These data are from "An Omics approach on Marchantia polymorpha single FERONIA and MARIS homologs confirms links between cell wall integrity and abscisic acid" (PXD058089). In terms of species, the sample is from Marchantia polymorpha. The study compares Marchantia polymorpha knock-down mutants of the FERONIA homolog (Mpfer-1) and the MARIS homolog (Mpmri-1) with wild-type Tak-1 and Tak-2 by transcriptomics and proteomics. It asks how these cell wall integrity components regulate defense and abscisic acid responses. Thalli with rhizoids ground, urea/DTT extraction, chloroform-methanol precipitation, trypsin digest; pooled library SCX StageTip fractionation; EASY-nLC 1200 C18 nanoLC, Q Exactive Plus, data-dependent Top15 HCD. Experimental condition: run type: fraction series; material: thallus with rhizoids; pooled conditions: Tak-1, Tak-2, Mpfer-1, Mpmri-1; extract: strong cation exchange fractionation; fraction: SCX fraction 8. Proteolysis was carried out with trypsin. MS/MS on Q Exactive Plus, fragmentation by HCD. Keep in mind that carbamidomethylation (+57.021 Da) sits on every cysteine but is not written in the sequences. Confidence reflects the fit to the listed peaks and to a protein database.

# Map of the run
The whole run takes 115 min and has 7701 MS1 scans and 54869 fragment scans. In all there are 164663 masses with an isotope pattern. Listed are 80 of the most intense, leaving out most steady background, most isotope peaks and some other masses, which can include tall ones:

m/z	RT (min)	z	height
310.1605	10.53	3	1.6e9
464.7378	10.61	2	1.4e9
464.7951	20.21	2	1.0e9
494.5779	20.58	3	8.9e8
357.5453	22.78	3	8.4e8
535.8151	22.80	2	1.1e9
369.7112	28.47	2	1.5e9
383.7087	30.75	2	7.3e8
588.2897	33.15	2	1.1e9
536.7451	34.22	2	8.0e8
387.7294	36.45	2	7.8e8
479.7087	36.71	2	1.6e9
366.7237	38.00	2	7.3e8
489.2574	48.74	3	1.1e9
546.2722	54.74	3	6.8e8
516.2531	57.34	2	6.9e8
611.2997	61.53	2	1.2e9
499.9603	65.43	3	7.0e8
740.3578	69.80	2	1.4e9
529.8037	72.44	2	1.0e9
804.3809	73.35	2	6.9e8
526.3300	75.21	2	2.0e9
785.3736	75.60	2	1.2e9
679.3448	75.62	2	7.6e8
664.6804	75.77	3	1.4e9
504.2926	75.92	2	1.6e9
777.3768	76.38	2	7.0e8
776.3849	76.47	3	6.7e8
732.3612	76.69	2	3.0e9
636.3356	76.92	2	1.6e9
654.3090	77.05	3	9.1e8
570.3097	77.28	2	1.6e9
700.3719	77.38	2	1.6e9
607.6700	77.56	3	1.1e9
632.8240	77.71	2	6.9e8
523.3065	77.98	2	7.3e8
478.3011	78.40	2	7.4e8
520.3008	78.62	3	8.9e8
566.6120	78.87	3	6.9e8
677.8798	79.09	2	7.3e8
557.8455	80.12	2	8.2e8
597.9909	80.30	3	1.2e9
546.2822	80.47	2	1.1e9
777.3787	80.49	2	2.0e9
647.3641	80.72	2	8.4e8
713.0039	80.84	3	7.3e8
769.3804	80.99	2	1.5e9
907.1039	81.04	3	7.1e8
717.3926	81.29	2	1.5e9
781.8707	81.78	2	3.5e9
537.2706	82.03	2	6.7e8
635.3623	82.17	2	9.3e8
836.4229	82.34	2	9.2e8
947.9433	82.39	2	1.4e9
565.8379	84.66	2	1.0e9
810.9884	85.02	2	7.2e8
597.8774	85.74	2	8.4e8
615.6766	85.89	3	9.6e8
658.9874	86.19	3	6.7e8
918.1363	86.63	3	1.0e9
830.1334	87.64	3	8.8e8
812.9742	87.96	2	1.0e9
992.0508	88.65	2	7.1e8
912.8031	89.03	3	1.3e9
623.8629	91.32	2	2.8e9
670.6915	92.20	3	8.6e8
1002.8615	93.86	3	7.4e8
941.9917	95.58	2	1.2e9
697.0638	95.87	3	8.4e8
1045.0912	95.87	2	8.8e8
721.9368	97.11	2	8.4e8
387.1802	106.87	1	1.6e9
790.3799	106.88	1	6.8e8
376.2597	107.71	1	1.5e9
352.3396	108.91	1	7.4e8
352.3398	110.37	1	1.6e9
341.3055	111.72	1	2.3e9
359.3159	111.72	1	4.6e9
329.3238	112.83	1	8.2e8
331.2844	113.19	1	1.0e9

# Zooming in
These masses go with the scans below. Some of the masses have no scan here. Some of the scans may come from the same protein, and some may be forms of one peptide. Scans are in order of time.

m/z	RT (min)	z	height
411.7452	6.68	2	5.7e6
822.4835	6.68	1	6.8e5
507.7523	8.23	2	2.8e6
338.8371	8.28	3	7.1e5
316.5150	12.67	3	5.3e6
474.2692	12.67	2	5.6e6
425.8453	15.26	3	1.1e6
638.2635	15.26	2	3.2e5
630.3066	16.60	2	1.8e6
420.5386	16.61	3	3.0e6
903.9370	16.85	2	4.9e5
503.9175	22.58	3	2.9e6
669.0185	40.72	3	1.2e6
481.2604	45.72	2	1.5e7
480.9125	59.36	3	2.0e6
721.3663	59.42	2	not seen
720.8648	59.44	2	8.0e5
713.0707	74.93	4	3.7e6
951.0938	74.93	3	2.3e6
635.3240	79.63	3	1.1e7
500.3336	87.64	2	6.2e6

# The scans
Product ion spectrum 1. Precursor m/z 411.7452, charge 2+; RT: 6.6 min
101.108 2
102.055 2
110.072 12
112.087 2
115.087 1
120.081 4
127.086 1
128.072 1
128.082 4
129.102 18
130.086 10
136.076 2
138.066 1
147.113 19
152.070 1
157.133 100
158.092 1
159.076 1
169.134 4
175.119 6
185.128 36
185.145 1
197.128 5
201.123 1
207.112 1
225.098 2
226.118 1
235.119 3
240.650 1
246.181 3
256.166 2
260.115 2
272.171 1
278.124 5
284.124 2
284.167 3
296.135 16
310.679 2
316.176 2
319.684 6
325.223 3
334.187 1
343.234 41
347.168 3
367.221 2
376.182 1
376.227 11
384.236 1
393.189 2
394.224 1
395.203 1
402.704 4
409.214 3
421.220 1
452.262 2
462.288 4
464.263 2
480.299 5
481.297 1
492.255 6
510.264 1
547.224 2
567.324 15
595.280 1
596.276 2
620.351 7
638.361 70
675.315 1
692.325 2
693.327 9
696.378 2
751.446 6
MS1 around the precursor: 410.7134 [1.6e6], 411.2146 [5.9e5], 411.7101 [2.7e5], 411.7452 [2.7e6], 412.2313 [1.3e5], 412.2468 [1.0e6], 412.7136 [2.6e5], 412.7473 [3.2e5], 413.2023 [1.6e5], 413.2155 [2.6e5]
What each peak is: 157.13 [a2]; 638.36 [y6]; 343.23 [y3]; 185.13 [b2]; 147.11 [y1]; 129.10 [y1-H2O]; 296.14 [internal ASH]; 567.32 [y5]; 110.07 [Imm-H]; 376.23 [y7++]; 130.09 [y1-NH3]; 620.35 [y6-H2O]; 319.68 [y6++]; 751.45 [y7]; 197.13 [internal PV]; 278.12 [internal ASH-H2O]; 169.13 [internal PV-CO]; 246.18 [y2]; 235.12 [internal HP]; 284.17 [y5++]; 325.22 [y3-H2O]; 225.10 [internal SH]; 256.17 [b3]; 393.19 [internal ASHP]; 367.22 [y7-H2O++]; 101.11 [Imm-K]; 310.68 [y6-H2O++]; 421.22 [internal SHPV]; 334.19 [internal HPV]; 240.65 [y4++]; 159.08 [internal AS]
Leading candidate: ALASHPVK
Certainty: near certain, 99%
From: 4-hydroxy-4-methyl-2-oxoglutarate aldolase (AXG93_3891s1120, A0A176WLT9)

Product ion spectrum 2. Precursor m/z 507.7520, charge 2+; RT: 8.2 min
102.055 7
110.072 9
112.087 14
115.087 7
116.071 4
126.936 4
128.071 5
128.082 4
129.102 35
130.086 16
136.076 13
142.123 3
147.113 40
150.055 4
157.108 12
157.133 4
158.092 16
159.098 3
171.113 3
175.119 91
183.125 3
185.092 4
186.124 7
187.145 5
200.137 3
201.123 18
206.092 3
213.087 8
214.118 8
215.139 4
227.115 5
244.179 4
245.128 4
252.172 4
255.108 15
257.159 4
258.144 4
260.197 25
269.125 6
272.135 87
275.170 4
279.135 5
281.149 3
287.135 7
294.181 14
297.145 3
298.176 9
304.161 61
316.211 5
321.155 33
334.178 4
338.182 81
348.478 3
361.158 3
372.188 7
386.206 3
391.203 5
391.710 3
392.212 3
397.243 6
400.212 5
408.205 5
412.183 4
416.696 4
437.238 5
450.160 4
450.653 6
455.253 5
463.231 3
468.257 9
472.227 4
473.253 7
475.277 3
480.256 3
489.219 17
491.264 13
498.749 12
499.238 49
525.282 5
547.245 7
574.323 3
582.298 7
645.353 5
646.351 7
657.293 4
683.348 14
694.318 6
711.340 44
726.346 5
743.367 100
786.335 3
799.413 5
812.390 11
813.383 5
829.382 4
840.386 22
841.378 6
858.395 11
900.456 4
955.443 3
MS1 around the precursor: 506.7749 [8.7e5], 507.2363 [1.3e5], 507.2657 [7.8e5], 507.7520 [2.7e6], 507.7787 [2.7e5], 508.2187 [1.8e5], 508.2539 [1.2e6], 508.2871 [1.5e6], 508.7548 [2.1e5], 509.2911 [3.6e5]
What each peak is: 743.37 [y7]; 175.12 [y1]; 272.14 [b2]; 304.16 [y2]; 499.24 [prec-NH3++]; 711.34 [b7]; 840.39 [b8]; 158.09 [y1-NH3]; 255.11 [b2-NH3]; 683.35 [a7]; 112.09 [Imm-R-NH3]; 157.11 [y1-H2O]; 498.75 [prec-H2O++]; 812.39 [a8]; 858.40 [y8]; 468.26 [b4]; 213.09 [internal DP]; 214.12 [internal VGG]; 102.06 [Imm-E]; 547.25 [y5]; 372.19 [y7++]; 287.14 [y2-NH3]; 582.30 [b6]; 694.32 [b7-NH3]; 726.35 [y7-NH3]; 525.28 [b5]; 185.09 [internal DP-CO]; 412.18 [b8-NH3++]
Leading candidate: RDPVGGEER
Certainty: near certain, 99%
From: Btz domain-containing protein (AXG93_4225s1220, A0A176WRT0)

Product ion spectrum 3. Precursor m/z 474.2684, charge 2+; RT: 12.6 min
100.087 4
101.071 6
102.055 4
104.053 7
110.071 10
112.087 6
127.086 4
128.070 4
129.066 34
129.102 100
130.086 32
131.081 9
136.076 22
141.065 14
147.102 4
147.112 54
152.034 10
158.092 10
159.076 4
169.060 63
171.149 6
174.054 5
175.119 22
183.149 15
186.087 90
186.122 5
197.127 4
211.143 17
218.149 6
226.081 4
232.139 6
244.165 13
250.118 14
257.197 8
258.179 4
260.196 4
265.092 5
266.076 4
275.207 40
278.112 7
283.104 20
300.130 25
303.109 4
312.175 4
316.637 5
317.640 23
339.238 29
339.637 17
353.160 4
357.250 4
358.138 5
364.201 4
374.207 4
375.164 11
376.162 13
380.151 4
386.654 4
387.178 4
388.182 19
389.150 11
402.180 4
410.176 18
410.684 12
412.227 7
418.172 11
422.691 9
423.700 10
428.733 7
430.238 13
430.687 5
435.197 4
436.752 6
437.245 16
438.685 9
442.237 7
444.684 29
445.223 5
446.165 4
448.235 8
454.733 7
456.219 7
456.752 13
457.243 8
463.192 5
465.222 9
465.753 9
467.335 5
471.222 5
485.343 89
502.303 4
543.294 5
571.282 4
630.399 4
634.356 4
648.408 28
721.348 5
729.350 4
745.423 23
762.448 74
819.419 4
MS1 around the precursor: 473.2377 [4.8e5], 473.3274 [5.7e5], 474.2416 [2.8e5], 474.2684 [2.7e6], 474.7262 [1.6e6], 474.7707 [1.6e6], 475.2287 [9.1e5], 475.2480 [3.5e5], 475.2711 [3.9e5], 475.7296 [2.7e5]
What each peak is: 129.10 [y1-H2O]; 186.09 [b2]; 485.34 [y4]; 762.45 [y6]; 169.06 [b2-NH3]; 147.11 [y1]; 275.21 [y2]; 130.09 [y1-NH3]; 339.24 [internal PIK]; 648.41 [y5]; 300.13 [b3]; 745.42 [y6-NH3]; 136.08 [Imm-Y]; 283.10 [b3-NH3]; 211.14 [internal PI]; 437.25 [y7-NH3++]; 183.15 [internal PI-CO]; 250.12 [internal NY-CO]; 375.16 [internal NYP]; 158.09 [a2]; 465.75 [prec-NH3++]; 257.20 [y2-H2O]; 278.11 [internal NY]; 101.07 [Imm-Q]; 467.34 [y4-H2O]; 463.19 [b4]; 446.17 [b4-NH3]; 258.18 [y2-NH3]; 374.21 [internal YPI]; 435.20 [a4]; 502.30 [internal YPIK]
Leading candidate: GQNYPIKK
Certainty: near certain, 99%
From: Calreticulin (AXG93_2024s1070, A0A176VM46)

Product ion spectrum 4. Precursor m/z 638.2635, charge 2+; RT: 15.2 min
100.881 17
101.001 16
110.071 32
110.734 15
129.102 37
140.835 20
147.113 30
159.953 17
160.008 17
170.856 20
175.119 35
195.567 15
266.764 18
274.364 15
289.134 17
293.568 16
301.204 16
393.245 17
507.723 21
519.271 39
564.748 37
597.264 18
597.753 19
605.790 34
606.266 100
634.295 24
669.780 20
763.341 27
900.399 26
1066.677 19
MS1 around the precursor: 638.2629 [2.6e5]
What each peak is: 606.27 [prec-CH4SO++]; 519.27 [y5]; 564.75 [y10++]; 175.12 [y1]; 110.07 [Imm-H]; 763.34 [y7]; 900.40 [y8]; 634.30 [y6]; 507.72 [y9++]; 289.13 [y2-NH3]
Leading candidate: M(ox)NNHEDVGGMR
Certainty: near certain, 99%
From: Btz domain-containing protein (AXG93_4225s1220, A0A176WRT0)

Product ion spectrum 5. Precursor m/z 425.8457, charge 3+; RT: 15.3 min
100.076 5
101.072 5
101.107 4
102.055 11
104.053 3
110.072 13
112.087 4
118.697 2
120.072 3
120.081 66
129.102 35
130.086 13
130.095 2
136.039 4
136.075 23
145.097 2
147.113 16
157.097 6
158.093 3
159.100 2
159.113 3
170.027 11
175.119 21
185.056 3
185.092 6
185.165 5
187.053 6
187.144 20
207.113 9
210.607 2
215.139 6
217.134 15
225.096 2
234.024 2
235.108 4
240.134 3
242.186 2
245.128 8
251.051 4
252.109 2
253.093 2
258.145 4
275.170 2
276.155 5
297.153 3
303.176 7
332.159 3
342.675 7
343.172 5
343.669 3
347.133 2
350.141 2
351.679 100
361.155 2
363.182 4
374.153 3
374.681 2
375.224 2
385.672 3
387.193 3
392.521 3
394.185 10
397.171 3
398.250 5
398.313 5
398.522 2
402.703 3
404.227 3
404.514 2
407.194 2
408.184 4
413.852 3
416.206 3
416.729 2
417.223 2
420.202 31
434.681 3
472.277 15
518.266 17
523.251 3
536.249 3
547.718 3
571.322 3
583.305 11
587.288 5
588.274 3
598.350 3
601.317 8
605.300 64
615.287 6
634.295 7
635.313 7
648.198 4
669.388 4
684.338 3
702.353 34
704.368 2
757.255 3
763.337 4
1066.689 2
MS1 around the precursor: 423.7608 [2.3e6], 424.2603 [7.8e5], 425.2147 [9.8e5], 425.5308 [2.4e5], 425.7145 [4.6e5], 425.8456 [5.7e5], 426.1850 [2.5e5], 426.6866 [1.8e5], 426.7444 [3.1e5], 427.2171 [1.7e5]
Same neutral mass as scan 4, at another charge and at about the same time. Recurring here: that scan's y1, y6 and y7.
What each peak is: 420.20 [y4]; 175.12 [y1]; 110.07 [Imm-H]; 102.06 [Imm-E]; 634.30 [y6]; 112.09 [Imm-R-NH3]; 363.18 [y3]; 763.34 [y7]; 757.26 [b6]; 104.05 [Imm-M]; 158.09 [y1-NH3]; 404.51 [prec-CH4SO+++]; 210.61 [y4++]
Leading candidate: M(ox)NNHEDVGGMR
Certainty: very likely, 90%
From: Btz domain-containing protein (AXG93_4225s1220, A0A176WRT0)
Probably co-isolated: FPSNTQR (2+, m/z 425.21): 245.13 [b2]; 303.18 [y2]; 332.16 [b3]; 404.23 [y3]; 518.27 [y4]; 605.30 [y5]; 702.35 [y6]

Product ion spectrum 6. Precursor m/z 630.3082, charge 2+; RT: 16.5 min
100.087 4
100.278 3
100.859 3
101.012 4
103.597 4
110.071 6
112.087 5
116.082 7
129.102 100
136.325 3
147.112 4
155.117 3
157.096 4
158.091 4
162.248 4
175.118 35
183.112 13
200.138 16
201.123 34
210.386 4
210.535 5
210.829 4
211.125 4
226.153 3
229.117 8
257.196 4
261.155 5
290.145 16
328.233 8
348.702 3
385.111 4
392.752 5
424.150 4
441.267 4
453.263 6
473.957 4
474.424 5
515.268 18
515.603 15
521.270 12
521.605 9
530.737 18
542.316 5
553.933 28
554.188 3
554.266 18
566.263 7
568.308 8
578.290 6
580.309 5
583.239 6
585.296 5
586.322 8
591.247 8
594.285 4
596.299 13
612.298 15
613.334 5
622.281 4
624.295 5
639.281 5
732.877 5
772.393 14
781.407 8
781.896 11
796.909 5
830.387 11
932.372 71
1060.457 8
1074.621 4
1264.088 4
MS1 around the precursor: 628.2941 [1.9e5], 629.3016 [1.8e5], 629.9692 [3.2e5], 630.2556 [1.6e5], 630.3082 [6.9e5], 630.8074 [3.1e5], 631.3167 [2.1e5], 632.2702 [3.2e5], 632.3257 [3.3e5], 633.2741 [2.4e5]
What each peak is: 932.37 [y7]; 175.12 [y1]; 530.74 [y8++]; 290.15 [y2]; 200.14 [b2]; 183.11 [b2-NH3]; 328.23 [b3]; 591.25 [y4]; 1060.46 [y8]; 112.09 [Imm-R-NH3]; 158.09 [y1-NH3]
Leading candidate: AKKPEDWDDR
Certainty: very likely, 90%
From: Calreticulin (AXG93_2024s1070, A0A176VM46)

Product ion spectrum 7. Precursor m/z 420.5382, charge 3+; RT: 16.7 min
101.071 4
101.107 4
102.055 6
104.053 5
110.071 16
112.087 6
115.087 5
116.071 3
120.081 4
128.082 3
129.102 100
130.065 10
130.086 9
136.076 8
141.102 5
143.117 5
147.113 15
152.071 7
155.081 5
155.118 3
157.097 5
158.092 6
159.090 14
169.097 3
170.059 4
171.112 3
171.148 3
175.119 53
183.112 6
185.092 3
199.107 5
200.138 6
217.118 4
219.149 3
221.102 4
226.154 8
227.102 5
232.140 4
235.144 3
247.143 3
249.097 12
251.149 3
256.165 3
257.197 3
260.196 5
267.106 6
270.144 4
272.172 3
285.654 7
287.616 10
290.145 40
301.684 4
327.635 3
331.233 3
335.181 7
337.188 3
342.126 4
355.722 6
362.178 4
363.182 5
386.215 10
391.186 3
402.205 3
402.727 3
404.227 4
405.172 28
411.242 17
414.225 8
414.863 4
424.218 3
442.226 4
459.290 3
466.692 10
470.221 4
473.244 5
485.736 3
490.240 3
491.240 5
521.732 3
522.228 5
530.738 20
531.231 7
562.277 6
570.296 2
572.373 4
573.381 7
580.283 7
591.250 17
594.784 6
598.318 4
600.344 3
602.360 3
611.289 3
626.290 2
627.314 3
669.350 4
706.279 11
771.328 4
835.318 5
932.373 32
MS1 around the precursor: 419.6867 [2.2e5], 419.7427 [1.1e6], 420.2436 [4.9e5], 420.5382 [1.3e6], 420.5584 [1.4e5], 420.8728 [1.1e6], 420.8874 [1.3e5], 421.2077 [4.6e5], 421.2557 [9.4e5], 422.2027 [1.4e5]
Same neutral mass as scan 6, at another charge and at about the same time. The peaks in common include that scan's b2, y1, y2, y4, y7 and y8++.
What each peak is: 175.12 [y1]; 290.15 [y2]; 932.37 [y7]; 405.17 [y3]; 530.74 [y8++]; 591.25 [y4]; 159.09 [Imm-W]; 706.28 [y5]; 287.62 [y4-NH3++]; 466.69 [y7++]; 335.18 [b6++]; 102.06 [Imm-E]; 200.14 [b2]; 183.11 [b2-NH3]; 112.09 [Imm-R-NH3]; 594.78 [y9++]; 158.09 [y1-NH3]; 522.23 [y8-NH3++]; 835.32 [y6]; 414.86 [prec-NH3+++]; 669.35 [b6]; 470.22 [internal KPED]; 342.13 [internal PED]; 101.11 [Imm-K]; 521.73 [y8-H2O++]; 485.74 [b8++]
Leading candidate: AKKPEDWDDR
Certainty: near certain, 99%
From: Calreticulin (AXG93_2024s1070, A0A176VM46)

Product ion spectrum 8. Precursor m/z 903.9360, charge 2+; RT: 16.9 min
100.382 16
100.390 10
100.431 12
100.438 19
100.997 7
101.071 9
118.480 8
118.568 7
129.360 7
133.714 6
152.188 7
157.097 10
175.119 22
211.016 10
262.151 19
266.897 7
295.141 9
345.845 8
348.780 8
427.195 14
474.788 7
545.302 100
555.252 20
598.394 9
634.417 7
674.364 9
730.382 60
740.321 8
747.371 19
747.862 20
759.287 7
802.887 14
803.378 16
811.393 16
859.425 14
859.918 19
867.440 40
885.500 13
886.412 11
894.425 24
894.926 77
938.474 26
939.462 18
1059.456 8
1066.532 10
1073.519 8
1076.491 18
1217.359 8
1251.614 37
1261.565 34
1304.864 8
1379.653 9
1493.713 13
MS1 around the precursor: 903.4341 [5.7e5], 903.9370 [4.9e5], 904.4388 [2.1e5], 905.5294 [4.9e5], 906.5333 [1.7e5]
What each peak is: 545.30 [y5]; 894.93 [prec-NH3++]; 730.38 [y7]; 867.44 [y8]; 1251.61 [y12]; 1261.57 [b12]; 938.47 [y9]; 894.43 [prec-H2O++]; 175.12 [y1]; 555.25 [b5]; 262.15 [y2]; 859.92 [y16++]; 747.37 [y14++]; 1076.49 [b10]; 811.39 [y15++]; 802.89 [y15-NH3++]; 427.20 [b4]; 1493.71 [y14]; 1066.53 [y10]; 157.10 [a2]; 101.07 [Imm-Q]; 295.14 [b3-H2O]; 1379.65 [y13]; 740.32 [b7]; 1059.46 [b10-NH3]
Leading candidate: SPQNQGQQAHGQPSVSR picked at isotope +1
Certainty: near certain, 99%
From: Btz domain-containing protein (AXG93_4225s1220, A0A176WRT0)

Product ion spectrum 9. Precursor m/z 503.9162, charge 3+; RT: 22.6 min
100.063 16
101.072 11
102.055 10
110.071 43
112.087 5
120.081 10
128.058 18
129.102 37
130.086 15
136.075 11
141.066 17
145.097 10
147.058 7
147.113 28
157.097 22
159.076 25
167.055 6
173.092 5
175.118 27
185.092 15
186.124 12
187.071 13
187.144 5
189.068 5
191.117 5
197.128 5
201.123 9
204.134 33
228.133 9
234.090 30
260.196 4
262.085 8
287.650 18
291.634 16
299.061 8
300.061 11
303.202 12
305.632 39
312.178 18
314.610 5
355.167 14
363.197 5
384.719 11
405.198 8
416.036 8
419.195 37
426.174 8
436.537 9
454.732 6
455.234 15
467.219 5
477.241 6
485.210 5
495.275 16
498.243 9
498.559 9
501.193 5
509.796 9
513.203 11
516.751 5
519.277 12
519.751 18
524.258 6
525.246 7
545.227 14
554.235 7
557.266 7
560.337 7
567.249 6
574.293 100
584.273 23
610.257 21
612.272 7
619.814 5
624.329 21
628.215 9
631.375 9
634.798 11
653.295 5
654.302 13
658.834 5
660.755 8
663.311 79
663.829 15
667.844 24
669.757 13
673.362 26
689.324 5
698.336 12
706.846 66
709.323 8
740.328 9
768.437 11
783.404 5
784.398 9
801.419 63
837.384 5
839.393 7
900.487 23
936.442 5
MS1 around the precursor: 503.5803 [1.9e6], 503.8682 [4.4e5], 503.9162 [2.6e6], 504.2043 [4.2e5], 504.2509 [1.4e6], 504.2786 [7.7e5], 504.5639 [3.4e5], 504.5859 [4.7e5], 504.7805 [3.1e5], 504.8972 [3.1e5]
What each peak is: 574.29 [y5]; 706.85 [y13++]; 801.42 [y7]; 110.07 [Imm-H]; 305.63 [b6++]; 419.20 [b8++]; 175.12 [y1]; 673.36 [y6]; 900.49 [y8]; 157.10 [a2]; 610.26 [b6]; 287.65 [y5++]; 185.09 [b2]; 355.17 [b7++]; 698.34 [y13-NH3++]; 519.28 [y9++]; 101.07 [Imm-Q]; 498.24 [prec-NH3+++]; 784.40 [y7-NH3]; 426.17 [internal SSNH]; 709.32 [b7]; 557.27 [y5-NH3]; 477.24 [y4]; 112.09 [Imm-R-NH3]; 619.81 [y11++]; 783.40 [y7-H2O]; 363.20 [y3]; 837.38 [b8]
Leading candidate: PSSSNHVQVPNSTR
Certainty: near certain, 99%
From: Btz domain-containing protein (AXG93_4225s1220, A0A176WRT0)

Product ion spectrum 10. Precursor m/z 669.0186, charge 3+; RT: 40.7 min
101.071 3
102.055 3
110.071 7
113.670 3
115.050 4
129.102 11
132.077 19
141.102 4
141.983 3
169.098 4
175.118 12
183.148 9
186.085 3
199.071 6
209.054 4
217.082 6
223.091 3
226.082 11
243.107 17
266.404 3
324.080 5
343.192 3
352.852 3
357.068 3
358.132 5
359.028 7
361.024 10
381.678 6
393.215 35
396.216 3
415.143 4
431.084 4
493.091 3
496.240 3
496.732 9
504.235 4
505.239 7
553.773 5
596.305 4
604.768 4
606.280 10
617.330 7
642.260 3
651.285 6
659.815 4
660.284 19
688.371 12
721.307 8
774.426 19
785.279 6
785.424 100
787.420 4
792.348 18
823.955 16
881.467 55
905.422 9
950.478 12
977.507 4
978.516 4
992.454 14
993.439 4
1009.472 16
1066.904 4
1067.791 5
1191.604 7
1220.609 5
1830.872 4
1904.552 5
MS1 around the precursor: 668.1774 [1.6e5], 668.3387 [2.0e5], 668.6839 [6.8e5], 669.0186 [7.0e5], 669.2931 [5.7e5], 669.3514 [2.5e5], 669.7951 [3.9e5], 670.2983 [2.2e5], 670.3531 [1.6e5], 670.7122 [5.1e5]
What each peak is: 785.42 [y7]; 881.47 [y17++]; 393.22 [y7++]; 774.43 [y15++]; 243.11 [b2]; 1009.47 [b10]; 823.96 [y16++]; 992.45 [b10-NH3]; 688.37 [y6]; 175.12 [y1]; 226.08 [b2-NH3]; 496.73 [b10-NH3++]; 617.33 [y5]; 505.24 [b10++]; 358.13 [b3]; 553.77 [b11++]; 115.05 [internal GG]; 141.10 [internal PA-CO]; 169.10 [internal PA]; 101.07 [Imm-Q]; 186.09 [internal AGG]; 496.24 [b10-H2O++]
Leading candidate: NQDVNRPAGGPIPAQQSVR picked at isotope +1
Certainty: near certain, 99%
From: Btz domain-containing protein (AXG93_4225s1220, A0A176WRT0)

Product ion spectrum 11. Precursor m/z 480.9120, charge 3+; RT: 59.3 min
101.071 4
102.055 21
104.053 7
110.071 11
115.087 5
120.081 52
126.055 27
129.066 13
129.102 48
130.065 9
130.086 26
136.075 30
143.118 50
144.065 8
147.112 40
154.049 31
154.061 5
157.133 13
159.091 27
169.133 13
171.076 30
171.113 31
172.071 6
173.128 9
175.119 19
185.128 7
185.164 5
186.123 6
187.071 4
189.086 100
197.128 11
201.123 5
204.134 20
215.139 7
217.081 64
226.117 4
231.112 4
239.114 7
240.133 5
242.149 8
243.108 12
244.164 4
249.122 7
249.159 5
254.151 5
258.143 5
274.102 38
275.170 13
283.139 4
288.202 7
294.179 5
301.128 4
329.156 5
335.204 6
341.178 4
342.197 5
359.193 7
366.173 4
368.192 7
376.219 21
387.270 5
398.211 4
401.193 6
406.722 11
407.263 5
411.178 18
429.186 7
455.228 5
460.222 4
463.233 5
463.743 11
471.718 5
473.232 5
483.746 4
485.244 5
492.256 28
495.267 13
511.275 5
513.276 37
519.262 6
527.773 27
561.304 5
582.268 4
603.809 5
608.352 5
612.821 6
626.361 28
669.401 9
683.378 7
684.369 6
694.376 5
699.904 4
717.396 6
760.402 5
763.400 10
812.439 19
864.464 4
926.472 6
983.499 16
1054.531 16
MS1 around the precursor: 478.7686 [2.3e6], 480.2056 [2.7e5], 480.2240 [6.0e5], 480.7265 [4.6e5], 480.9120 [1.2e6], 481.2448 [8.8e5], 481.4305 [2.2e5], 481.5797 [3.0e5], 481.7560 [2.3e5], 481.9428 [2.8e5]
What each peak is: 189.09 [a2]; 217.08 [b2]; 143.12 [internal GL-CO]; 129.10 [y1-H2O]; 147.11 [y1]; 274.10 [b3]; 513.28 [y5]; 171.11 [internal GL]; 626.36 [y6]; 492.26 [y9++]; 527.77 [y10++]; 159.09 [Imm-W]; 130.09 [y1-NH3]; 102.06 [Imm-E]; 376.22 [y4]; 204.13 [y2]; 812.44 [y7]; 983.50 [y9]; 1054.53 [y10]; 129.07 [internal AG]; 157.13 [internal LA-CO]; 495.27 [y5-H2O]; 275.17 [y3]; 243.11 [internal AGN]; 406.72 [y7++]; 110.07 [Imm-H]; 463.74 [y8++]; 242.15 [internal GLA]; 239.11 [internal HT]; 429.19 [internal AGNW]; 185.13 [internal LA]; 359.19 [y4-NH3]; 926.47 [y8]; 186.12 [y2-H2O]; 519.26 [y10-NH3++]; 172.07 [internal GN]; 612.82 [y12++]; 608.35 [y6-H2O]; 258.14 [y3-NH3]; 455.23 [y8-NH3++]; 187.07 [internal EG]; 101.07 [internal AG-CO]; 483.75 [y9-NH3++]; 301.13 [internal NW]; 398.21 [y7-NH3++]
Leading candidate: SEGLAGNWIHTAGK
Certainty: near certain, 99%
From: Calreticulin (AXG93_2024s1070, A0A176VM46)

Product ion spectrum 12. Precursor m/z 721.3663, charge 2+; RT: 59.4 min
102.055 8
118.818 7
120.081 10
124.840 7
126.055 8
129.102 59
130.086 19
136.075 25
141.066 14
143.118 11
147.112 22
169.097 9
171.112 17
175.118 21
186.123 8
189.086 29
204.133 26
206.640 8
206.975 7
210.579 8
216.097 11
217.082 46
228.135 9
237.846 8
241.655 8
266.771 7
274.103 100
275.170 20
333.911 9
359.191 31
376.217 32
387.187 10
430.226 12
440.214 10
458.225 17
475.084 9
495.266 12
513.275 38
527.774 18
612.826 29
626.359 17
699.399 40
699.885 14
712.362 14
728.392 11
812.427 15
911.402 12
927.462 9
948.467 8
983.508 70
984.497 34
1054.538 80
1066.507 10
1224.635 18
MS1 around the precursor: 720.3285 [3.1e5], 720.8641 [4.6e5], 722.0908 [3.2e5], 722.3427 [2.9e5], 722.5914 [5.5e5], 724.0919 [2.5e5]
What each peak is: 274.10 [b3]; 1054.54 [y10]; 983.51 [y9]; 129.10 [y1-H2O]; 217.08 [b2]; 513.28 [y5]; 376.22 [y4]; 359.19 [y4-NH3]; 189.09 [a2]; 612.83 [y12++]; 204.13 [y2]; 147.11 [y1]; 275.17 [y3]; 130.09 [y1-NH3]; 1224.64 [y12]; 527.77 [y10++]; 458.23 [b5]; 626.36 [y6]; 171.11 [internal GL]; 430.23 [a5]; 495.27 [y5-H2O]; 143.12 [internal GL-CO]; 387.19 [b4]; 440.21 [b5-H2O]; 186.12 [y2-H2O]; 102.06 [Imm-E]
Leading candidate: SEGLAGNWIHTAGK picked at isotope +1
Certainty: near certain, 99%
From: Calreticulin (AXG93_2024s1070, A0A176VM46)

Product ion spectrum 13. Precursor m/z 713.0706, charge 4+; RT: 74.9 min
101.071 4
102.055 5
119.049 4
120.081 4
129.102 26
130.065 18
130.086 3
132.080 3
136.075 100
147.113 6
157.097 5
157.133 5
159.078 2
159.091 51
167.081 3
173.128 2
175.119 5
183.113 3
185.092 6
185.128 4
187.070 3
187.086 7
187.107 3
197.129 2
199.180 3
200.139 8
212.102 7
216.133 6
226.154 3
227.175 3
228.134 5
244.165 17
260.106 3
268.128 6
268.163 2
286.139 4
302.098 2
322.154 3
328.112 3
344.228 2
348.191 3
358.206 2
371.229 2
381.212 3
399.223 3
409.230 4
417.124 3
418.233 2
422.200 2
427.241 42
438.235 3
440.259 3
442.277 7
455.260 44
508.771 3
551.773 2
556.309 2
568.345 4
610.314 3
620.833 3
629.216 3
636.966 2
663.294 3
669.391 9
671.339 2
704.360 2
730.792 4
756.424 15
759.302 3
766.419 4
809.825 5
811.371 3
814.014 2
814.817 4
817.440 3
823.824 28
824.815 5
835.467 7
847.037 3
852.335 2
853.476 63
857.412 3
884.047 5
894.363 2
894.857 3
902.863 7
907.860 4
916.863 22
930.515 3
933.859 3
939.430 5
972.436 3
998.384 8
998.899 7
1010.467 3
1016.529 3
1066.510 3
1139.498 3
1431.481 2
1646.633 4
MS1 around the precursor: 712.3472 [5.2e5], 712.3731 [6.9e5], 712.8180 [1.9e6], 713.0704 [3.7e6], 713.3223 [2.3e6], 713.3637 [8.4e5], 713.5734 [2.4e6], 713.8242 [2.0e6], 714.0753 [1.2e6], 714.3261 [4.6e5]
What each peak is: 136.08 [Imm-Y]; 853.48 [y8]; 159.09 [Imm-W]; 455.26 [y4]; 427.24 [y8++]; 823.82 [b14++]; 129.10 [y1-H2O]; 916.86 [b15++]; 244.17 [y2]; 756.42 [y7]; 669.39 [y6]; 835.47 [y8-H2O]; 212.10 [internal PN]; 216.13 [b2]; 268.13 [internal PST-H2O]; 147.11 [y1]; 185.09 [internal PS]; 228.13 [y4++]; 157.10 [internal PS-CO]; 102.06 [Imm-E]; 568.35 [y5]; 730.79 [b12++]; 286.14 [internal PST]; 1646.63 [b14]; 907.86 [b15-H2O++]; 814.82 [b14-H2O++]; 857.41 [b7]; 328.11 [internal PDD]; 399.22 [internal PSTI]; 226.15 [y2-H2O]; 629.22 [internal PDDWD]; 438.24 [y4-NH3]; 972.44 [b8]; 187.07 [internal GE]; 759.30 [b13++]; 610.31 [internal PSTIPN]; 1016.53 [y9]; 508.77 [y9++]; 130.09 [y1-NH3]; 167.08 [internal PS-H2O]; 417.12 [internal EDDG]; 344.23 [b3]; 302.10 [internal DGE]; 671.34 [b6]; 358.21 [y3]; 556.31 [b5]; 418.23 [y8-H2O++]; 159.08 [internal GE-CO]
Leading candidate: SKKPDDWDEEDDGEWYPSTIPNPK picked at isotope +1
Certainty: near certain, 99%
From: Calreticulin (AXG93_2024s1070, A0A176VM46)

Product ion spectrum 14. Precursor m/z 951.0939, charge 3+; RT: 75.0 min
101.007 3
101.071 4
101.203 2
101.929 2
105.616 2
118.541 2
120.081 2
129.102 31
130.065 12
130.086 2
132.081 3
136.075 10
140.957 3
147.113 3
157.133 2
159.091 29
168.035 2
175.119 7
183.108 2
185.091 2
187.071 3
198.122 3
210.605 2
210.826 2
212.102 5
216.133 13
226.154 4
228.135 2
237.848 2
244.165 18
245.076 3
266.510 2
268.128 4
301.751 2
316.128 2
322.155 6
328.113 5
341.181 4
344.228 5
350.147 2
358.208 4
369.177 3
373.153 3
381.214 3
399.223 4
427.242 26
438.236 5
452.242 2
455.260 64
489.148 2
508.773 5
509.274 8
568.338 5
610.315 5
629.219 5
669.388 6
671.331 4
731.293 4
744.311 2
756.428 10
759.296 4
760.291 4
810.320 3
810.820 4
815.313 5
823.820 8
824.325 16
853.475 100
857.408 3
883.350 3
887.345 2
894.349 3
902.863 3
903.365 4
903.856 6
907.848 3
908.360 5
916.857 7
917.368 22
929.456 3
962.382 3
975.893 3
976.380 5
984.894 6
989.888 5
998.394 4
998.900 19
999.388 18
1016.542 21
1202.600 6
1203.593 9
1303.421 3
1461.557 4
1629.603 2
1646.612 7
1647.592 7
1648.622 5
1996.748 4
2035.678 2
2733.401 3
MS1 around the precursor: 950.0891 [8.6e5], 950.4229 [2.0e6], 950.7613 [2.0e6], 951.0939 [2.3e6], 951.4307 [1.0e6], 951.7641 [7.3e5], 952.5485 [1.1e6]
What each peak is: 853.48 [y8]; 455.26 [y4]; 129.10 [y1-H2O]; 159.09 [Imm-W]; 427.24 [y8++]; 1016.54 [y9]; 998.90 [b16++ M+1]; 244.17 [y2]; 824.33 [b14++ M+1]; 216.13 [b2]; 136.08 [Imm-Y]; 756.43 [y7]; 1203.59 [y10 M+1]; 823.82 [b14++]; 509.27 [y9++ M+1]; 916.86 [b15++]; 322.16 [internal WY-CO]; 669.39 [y6]; 1202.60 [y10]; 610.32 [internal PSTIPN]; 815.31 [b14-NH3++]; 212.10 [internal PN]; 438.24 [y4-NH3]; 629.22 [internal PDDWD]; 908.36 [b15-NH3++]; 344.23 [b3]; 568.34 [y5]; 989.89 [b16-NH3++]; 328.11 [internal PDD]; 508.77 [y9++]; 998.39 [b16++]; 226.15 [y2-H2O]; 399.22 [internal PSTI]; 341.18 [y3-NH3]; 358.21 [y3]; 671.33 [b6]; 759.30 [b13++]; 187.07 [internal GE]; 857.41 [b7]; 198.12 [b2-H2O]; 147.11 [y1]; 245.08 [internal DE]; 907.85 [b15-H2O++]; 1629.60 [b14-NH3]; 185.09 [internal PS]; 350.15 [internal WY]; 228.14 [y4++]; 316.13 [internal EW]; 489.15 [internal DEED]; 130.09 [y1-NH3]
Leading candidate: SKKPDDWDEEDDGEWYPSTIPNPK picked at isotope +3
Certainty: near certain, 99%
From: Calreticulin (AXG93_2024s1070, A0A176VM46)

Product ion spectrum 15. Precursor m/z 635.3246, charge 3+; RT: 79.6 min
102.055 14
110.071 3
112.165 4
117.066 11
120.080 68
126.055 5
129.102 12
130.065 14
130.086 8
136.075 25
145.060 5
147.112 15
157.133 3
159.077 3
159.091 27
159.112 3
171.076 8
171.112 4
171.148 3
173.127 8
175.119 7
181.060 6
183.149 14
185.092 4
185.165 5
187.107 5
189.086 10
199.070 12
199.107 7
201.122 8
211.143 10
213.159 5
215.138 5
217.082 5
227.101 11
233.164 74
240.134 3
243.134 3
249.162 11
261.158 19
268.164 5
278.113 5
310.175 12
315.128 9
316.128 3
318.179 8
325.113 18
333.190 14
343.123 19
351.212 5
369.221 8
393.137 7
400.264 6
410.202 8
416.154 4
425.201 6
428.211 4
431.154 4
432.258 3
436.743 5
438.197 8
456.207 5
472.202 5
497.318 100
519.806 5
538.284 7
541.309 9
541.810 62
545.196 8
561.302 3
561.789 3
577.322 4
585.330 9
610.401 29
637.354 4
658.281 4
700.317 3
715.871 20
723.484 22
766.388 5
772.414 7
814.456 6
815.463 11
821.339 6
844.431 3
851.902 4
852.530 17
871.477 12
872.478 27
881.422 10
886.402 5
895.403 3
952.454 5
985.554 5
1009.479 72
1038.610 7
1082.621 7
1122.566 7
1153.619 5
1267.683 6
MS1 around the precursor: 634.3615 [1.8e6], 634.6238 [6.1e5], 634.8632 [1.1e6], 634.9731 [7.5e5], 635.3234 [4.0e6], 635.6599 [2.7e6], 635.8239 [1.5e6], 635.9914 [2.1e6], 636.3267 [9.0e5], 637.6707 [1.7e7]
What each peak is: 497.32 [y4]; 610.40 [y5]; 159.09 [Imm-W]; 136.08 [Imm-Y]; 723.48 [y6]; 715.87 [y11++]; 343.12 [b4-H2O]; 852.53 [y7]; 147.11 [y1]; 102.06 [a1]; 129.10 [y1-H2O]; 199.07 [b2-H2O]; 249.16 [y4++]; 189.09 [a2]; 130.09 [y1-NH3]; 545.20 [internal NDWE]; 393.14 [internal YND]; 1038.61 [y8]; 772.41 [y12++]; 400.26 [y3]; 1267.68 [y10]; 351.21 [internal PPR]; 456.21 [b5-H2O]; 519.81 [y8++]; 1153.62 [y9]; 217.08 [b2]; 431.15 [internal DWE]; 416.15 [internal NDW]; 577.32 [y9++]; 844.43 [y14++]
Leading candidate: ESGSLYNDWEILPPRK
Certainty: near certain, 99%
From: Calreticulin (AXG93_2024s1070, A0A176VM46)

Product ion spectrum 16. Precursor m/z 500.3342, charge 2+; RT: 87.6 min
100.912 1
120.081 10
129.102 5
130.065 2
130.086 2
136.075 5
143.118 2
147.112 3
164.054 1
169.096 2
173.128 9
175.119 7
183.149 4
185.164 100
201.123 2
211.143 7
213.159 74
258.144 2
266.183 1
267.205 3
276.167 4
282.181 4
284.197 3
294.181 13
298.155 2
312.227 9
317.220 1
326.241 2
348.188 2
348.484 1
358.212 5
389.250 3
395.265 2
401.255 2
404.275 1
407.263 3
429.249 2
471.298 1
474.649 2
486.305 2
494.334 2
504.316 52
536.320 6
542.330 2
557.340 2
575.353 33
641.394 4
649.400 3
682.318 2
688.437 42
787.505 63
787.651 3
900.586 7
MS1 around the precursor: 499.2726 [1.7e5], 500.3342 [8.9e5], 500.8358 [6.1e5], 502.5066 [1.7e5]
What each peak is: 185.16 [a2]; 213.16 [b2]; 787.51 [y7]; 504.32 [y4]; 688.44 [y6]; 575.35 [y5]; 294.18 [y2]; 120.08 [Imm-F]; 312.23 [b3]; 900.59 [y8]; 211.14 [internal PL]; 358.21 [internal PLF]; 129.10 [y1-H2O]; 282.18 [internal LAP]; 276.17 [y2-H2O]; 183.15 [internal PL-CO]; 284.20 [internal VLA]; 407.26 [y3]; 147.11 [y1]; 389.25 [y3-H2O]; 395.27 [internal LAPL]; 429.25 [internal APLF]; 169.10 [internal AP]; 326.24 [internal LVL]; 130.09 [y1-NH3]; 486.31 [y4-H2O]
Leading candidate: VLVLAPLFK
Certainty: near certain, 99%
From: 4-hydroxy-4-methyl-2-oxoglutarate aldolase (AXG93_3891s1120, A0A176WLT9)

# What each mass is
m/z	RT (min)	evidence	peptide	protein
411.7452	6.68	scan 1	ALASHPVK	4-hydroxy-4-methyl-2-oxoglutarate aldolase (A0A176WLT9)
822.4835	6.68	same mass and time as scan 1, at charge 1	ALASHPVK	4-hydroxy-4-methyl-2-oxoglutarate aldolase (A0A176WLT9)
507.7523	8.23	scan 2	RDPVGGEER	Btz domain-containing protein (A0A176WRT0)
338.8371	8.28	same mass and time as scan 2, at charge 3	RDPVGGEER	Btz domain-containing protein (A0A176WRT0)
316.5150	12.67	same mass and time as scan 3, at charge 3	GQNYPIKK	Calreticulin (A0A176VM46)
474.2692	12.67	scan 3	GQNYPIKK	Calreticulin (A0A176VM46)
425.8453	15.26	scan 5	M(ox)NNHEDVGGMR	Btz domain-containing protein (A0A176WRT0)
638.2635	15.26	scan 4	M(ox)NNHEDVGGMR	Btz domain-containing protein (A0A176WRT0)
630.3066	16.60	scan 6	AKKPEDWDDR	Calreticulin (A0A176VM46)
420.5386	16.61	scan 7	AKKPEDWDDR	Calreticulin (A0A176VM46)
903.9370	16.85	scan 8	SPQNQGQQAHGQPSVSR picked at isotope +1	Btz domain-containing protein (A0A176WRT0)
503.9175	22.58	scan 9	PSSSNHVQVPNSTR	Btz domain-containing protein (A0A176WRT0)
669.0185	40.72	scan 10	NQDVNRPAGGPIPAQQSVR picked at isotope +1	Btz domain-containing protein (A0A176WRT0)
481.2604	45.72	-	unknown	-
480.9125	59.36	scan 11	SEGLAGNWIHTAGK	Calreticulin (A0A176VM46)
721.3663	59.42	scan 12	SEGLAGNWIHTAGK picked at isotope +1	Calreticulin (A0A176VM46)
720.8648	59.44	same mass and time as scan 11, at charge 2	SEGLAGNWIHTAGK	Calreticulin (A0A176VM46)
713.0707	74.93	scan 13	SKKPDDWDEEDDGEWYPSTIPNPK picked at isotope +1	Calreticulin (A0A176VM46)
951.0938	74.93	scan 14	SKKPDDWDEEDDGEWYPSTIPNPK picked at isotope +3	Calreticulin (A0A176VM46)
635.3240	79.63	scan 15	ESGSLYNDWEILPPRK	Calreticulin (A0A176VM46)
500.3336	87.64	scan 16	VLVLAPLFK	4-hydroxy-4-methyl-2-oxoglutarate aldolase (A0A176WLT9)

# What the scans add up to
- Scans 1 and 16: 2 peptides of 4-hydroxy-4-methyl-2-oxoglutarate aldolase (AXG93_3891s1120, A0A176WLT9). These scans cover residues 1332-1340 and 1427-1434 of its 1483 residues.
- Scans 2, 4, 5, 8, 9 and 10: 5 peptides of Btz domain-containing protein (AXG93_4225s1220, A0A176WRT0). These scans cover residues 49-57, 496-506, 691-709, 723-739 and 744-757 of its 1176 residues.
- Scans 3, 6, 7, 11, 12, 13, 14 and 15: 5 peptides of Calreticulin (AXG93_2024s1070, A0A176VM46). These scans cover residues 103-116, 213-220, 253-268, 274-283 and 309-332 of its 513 residues.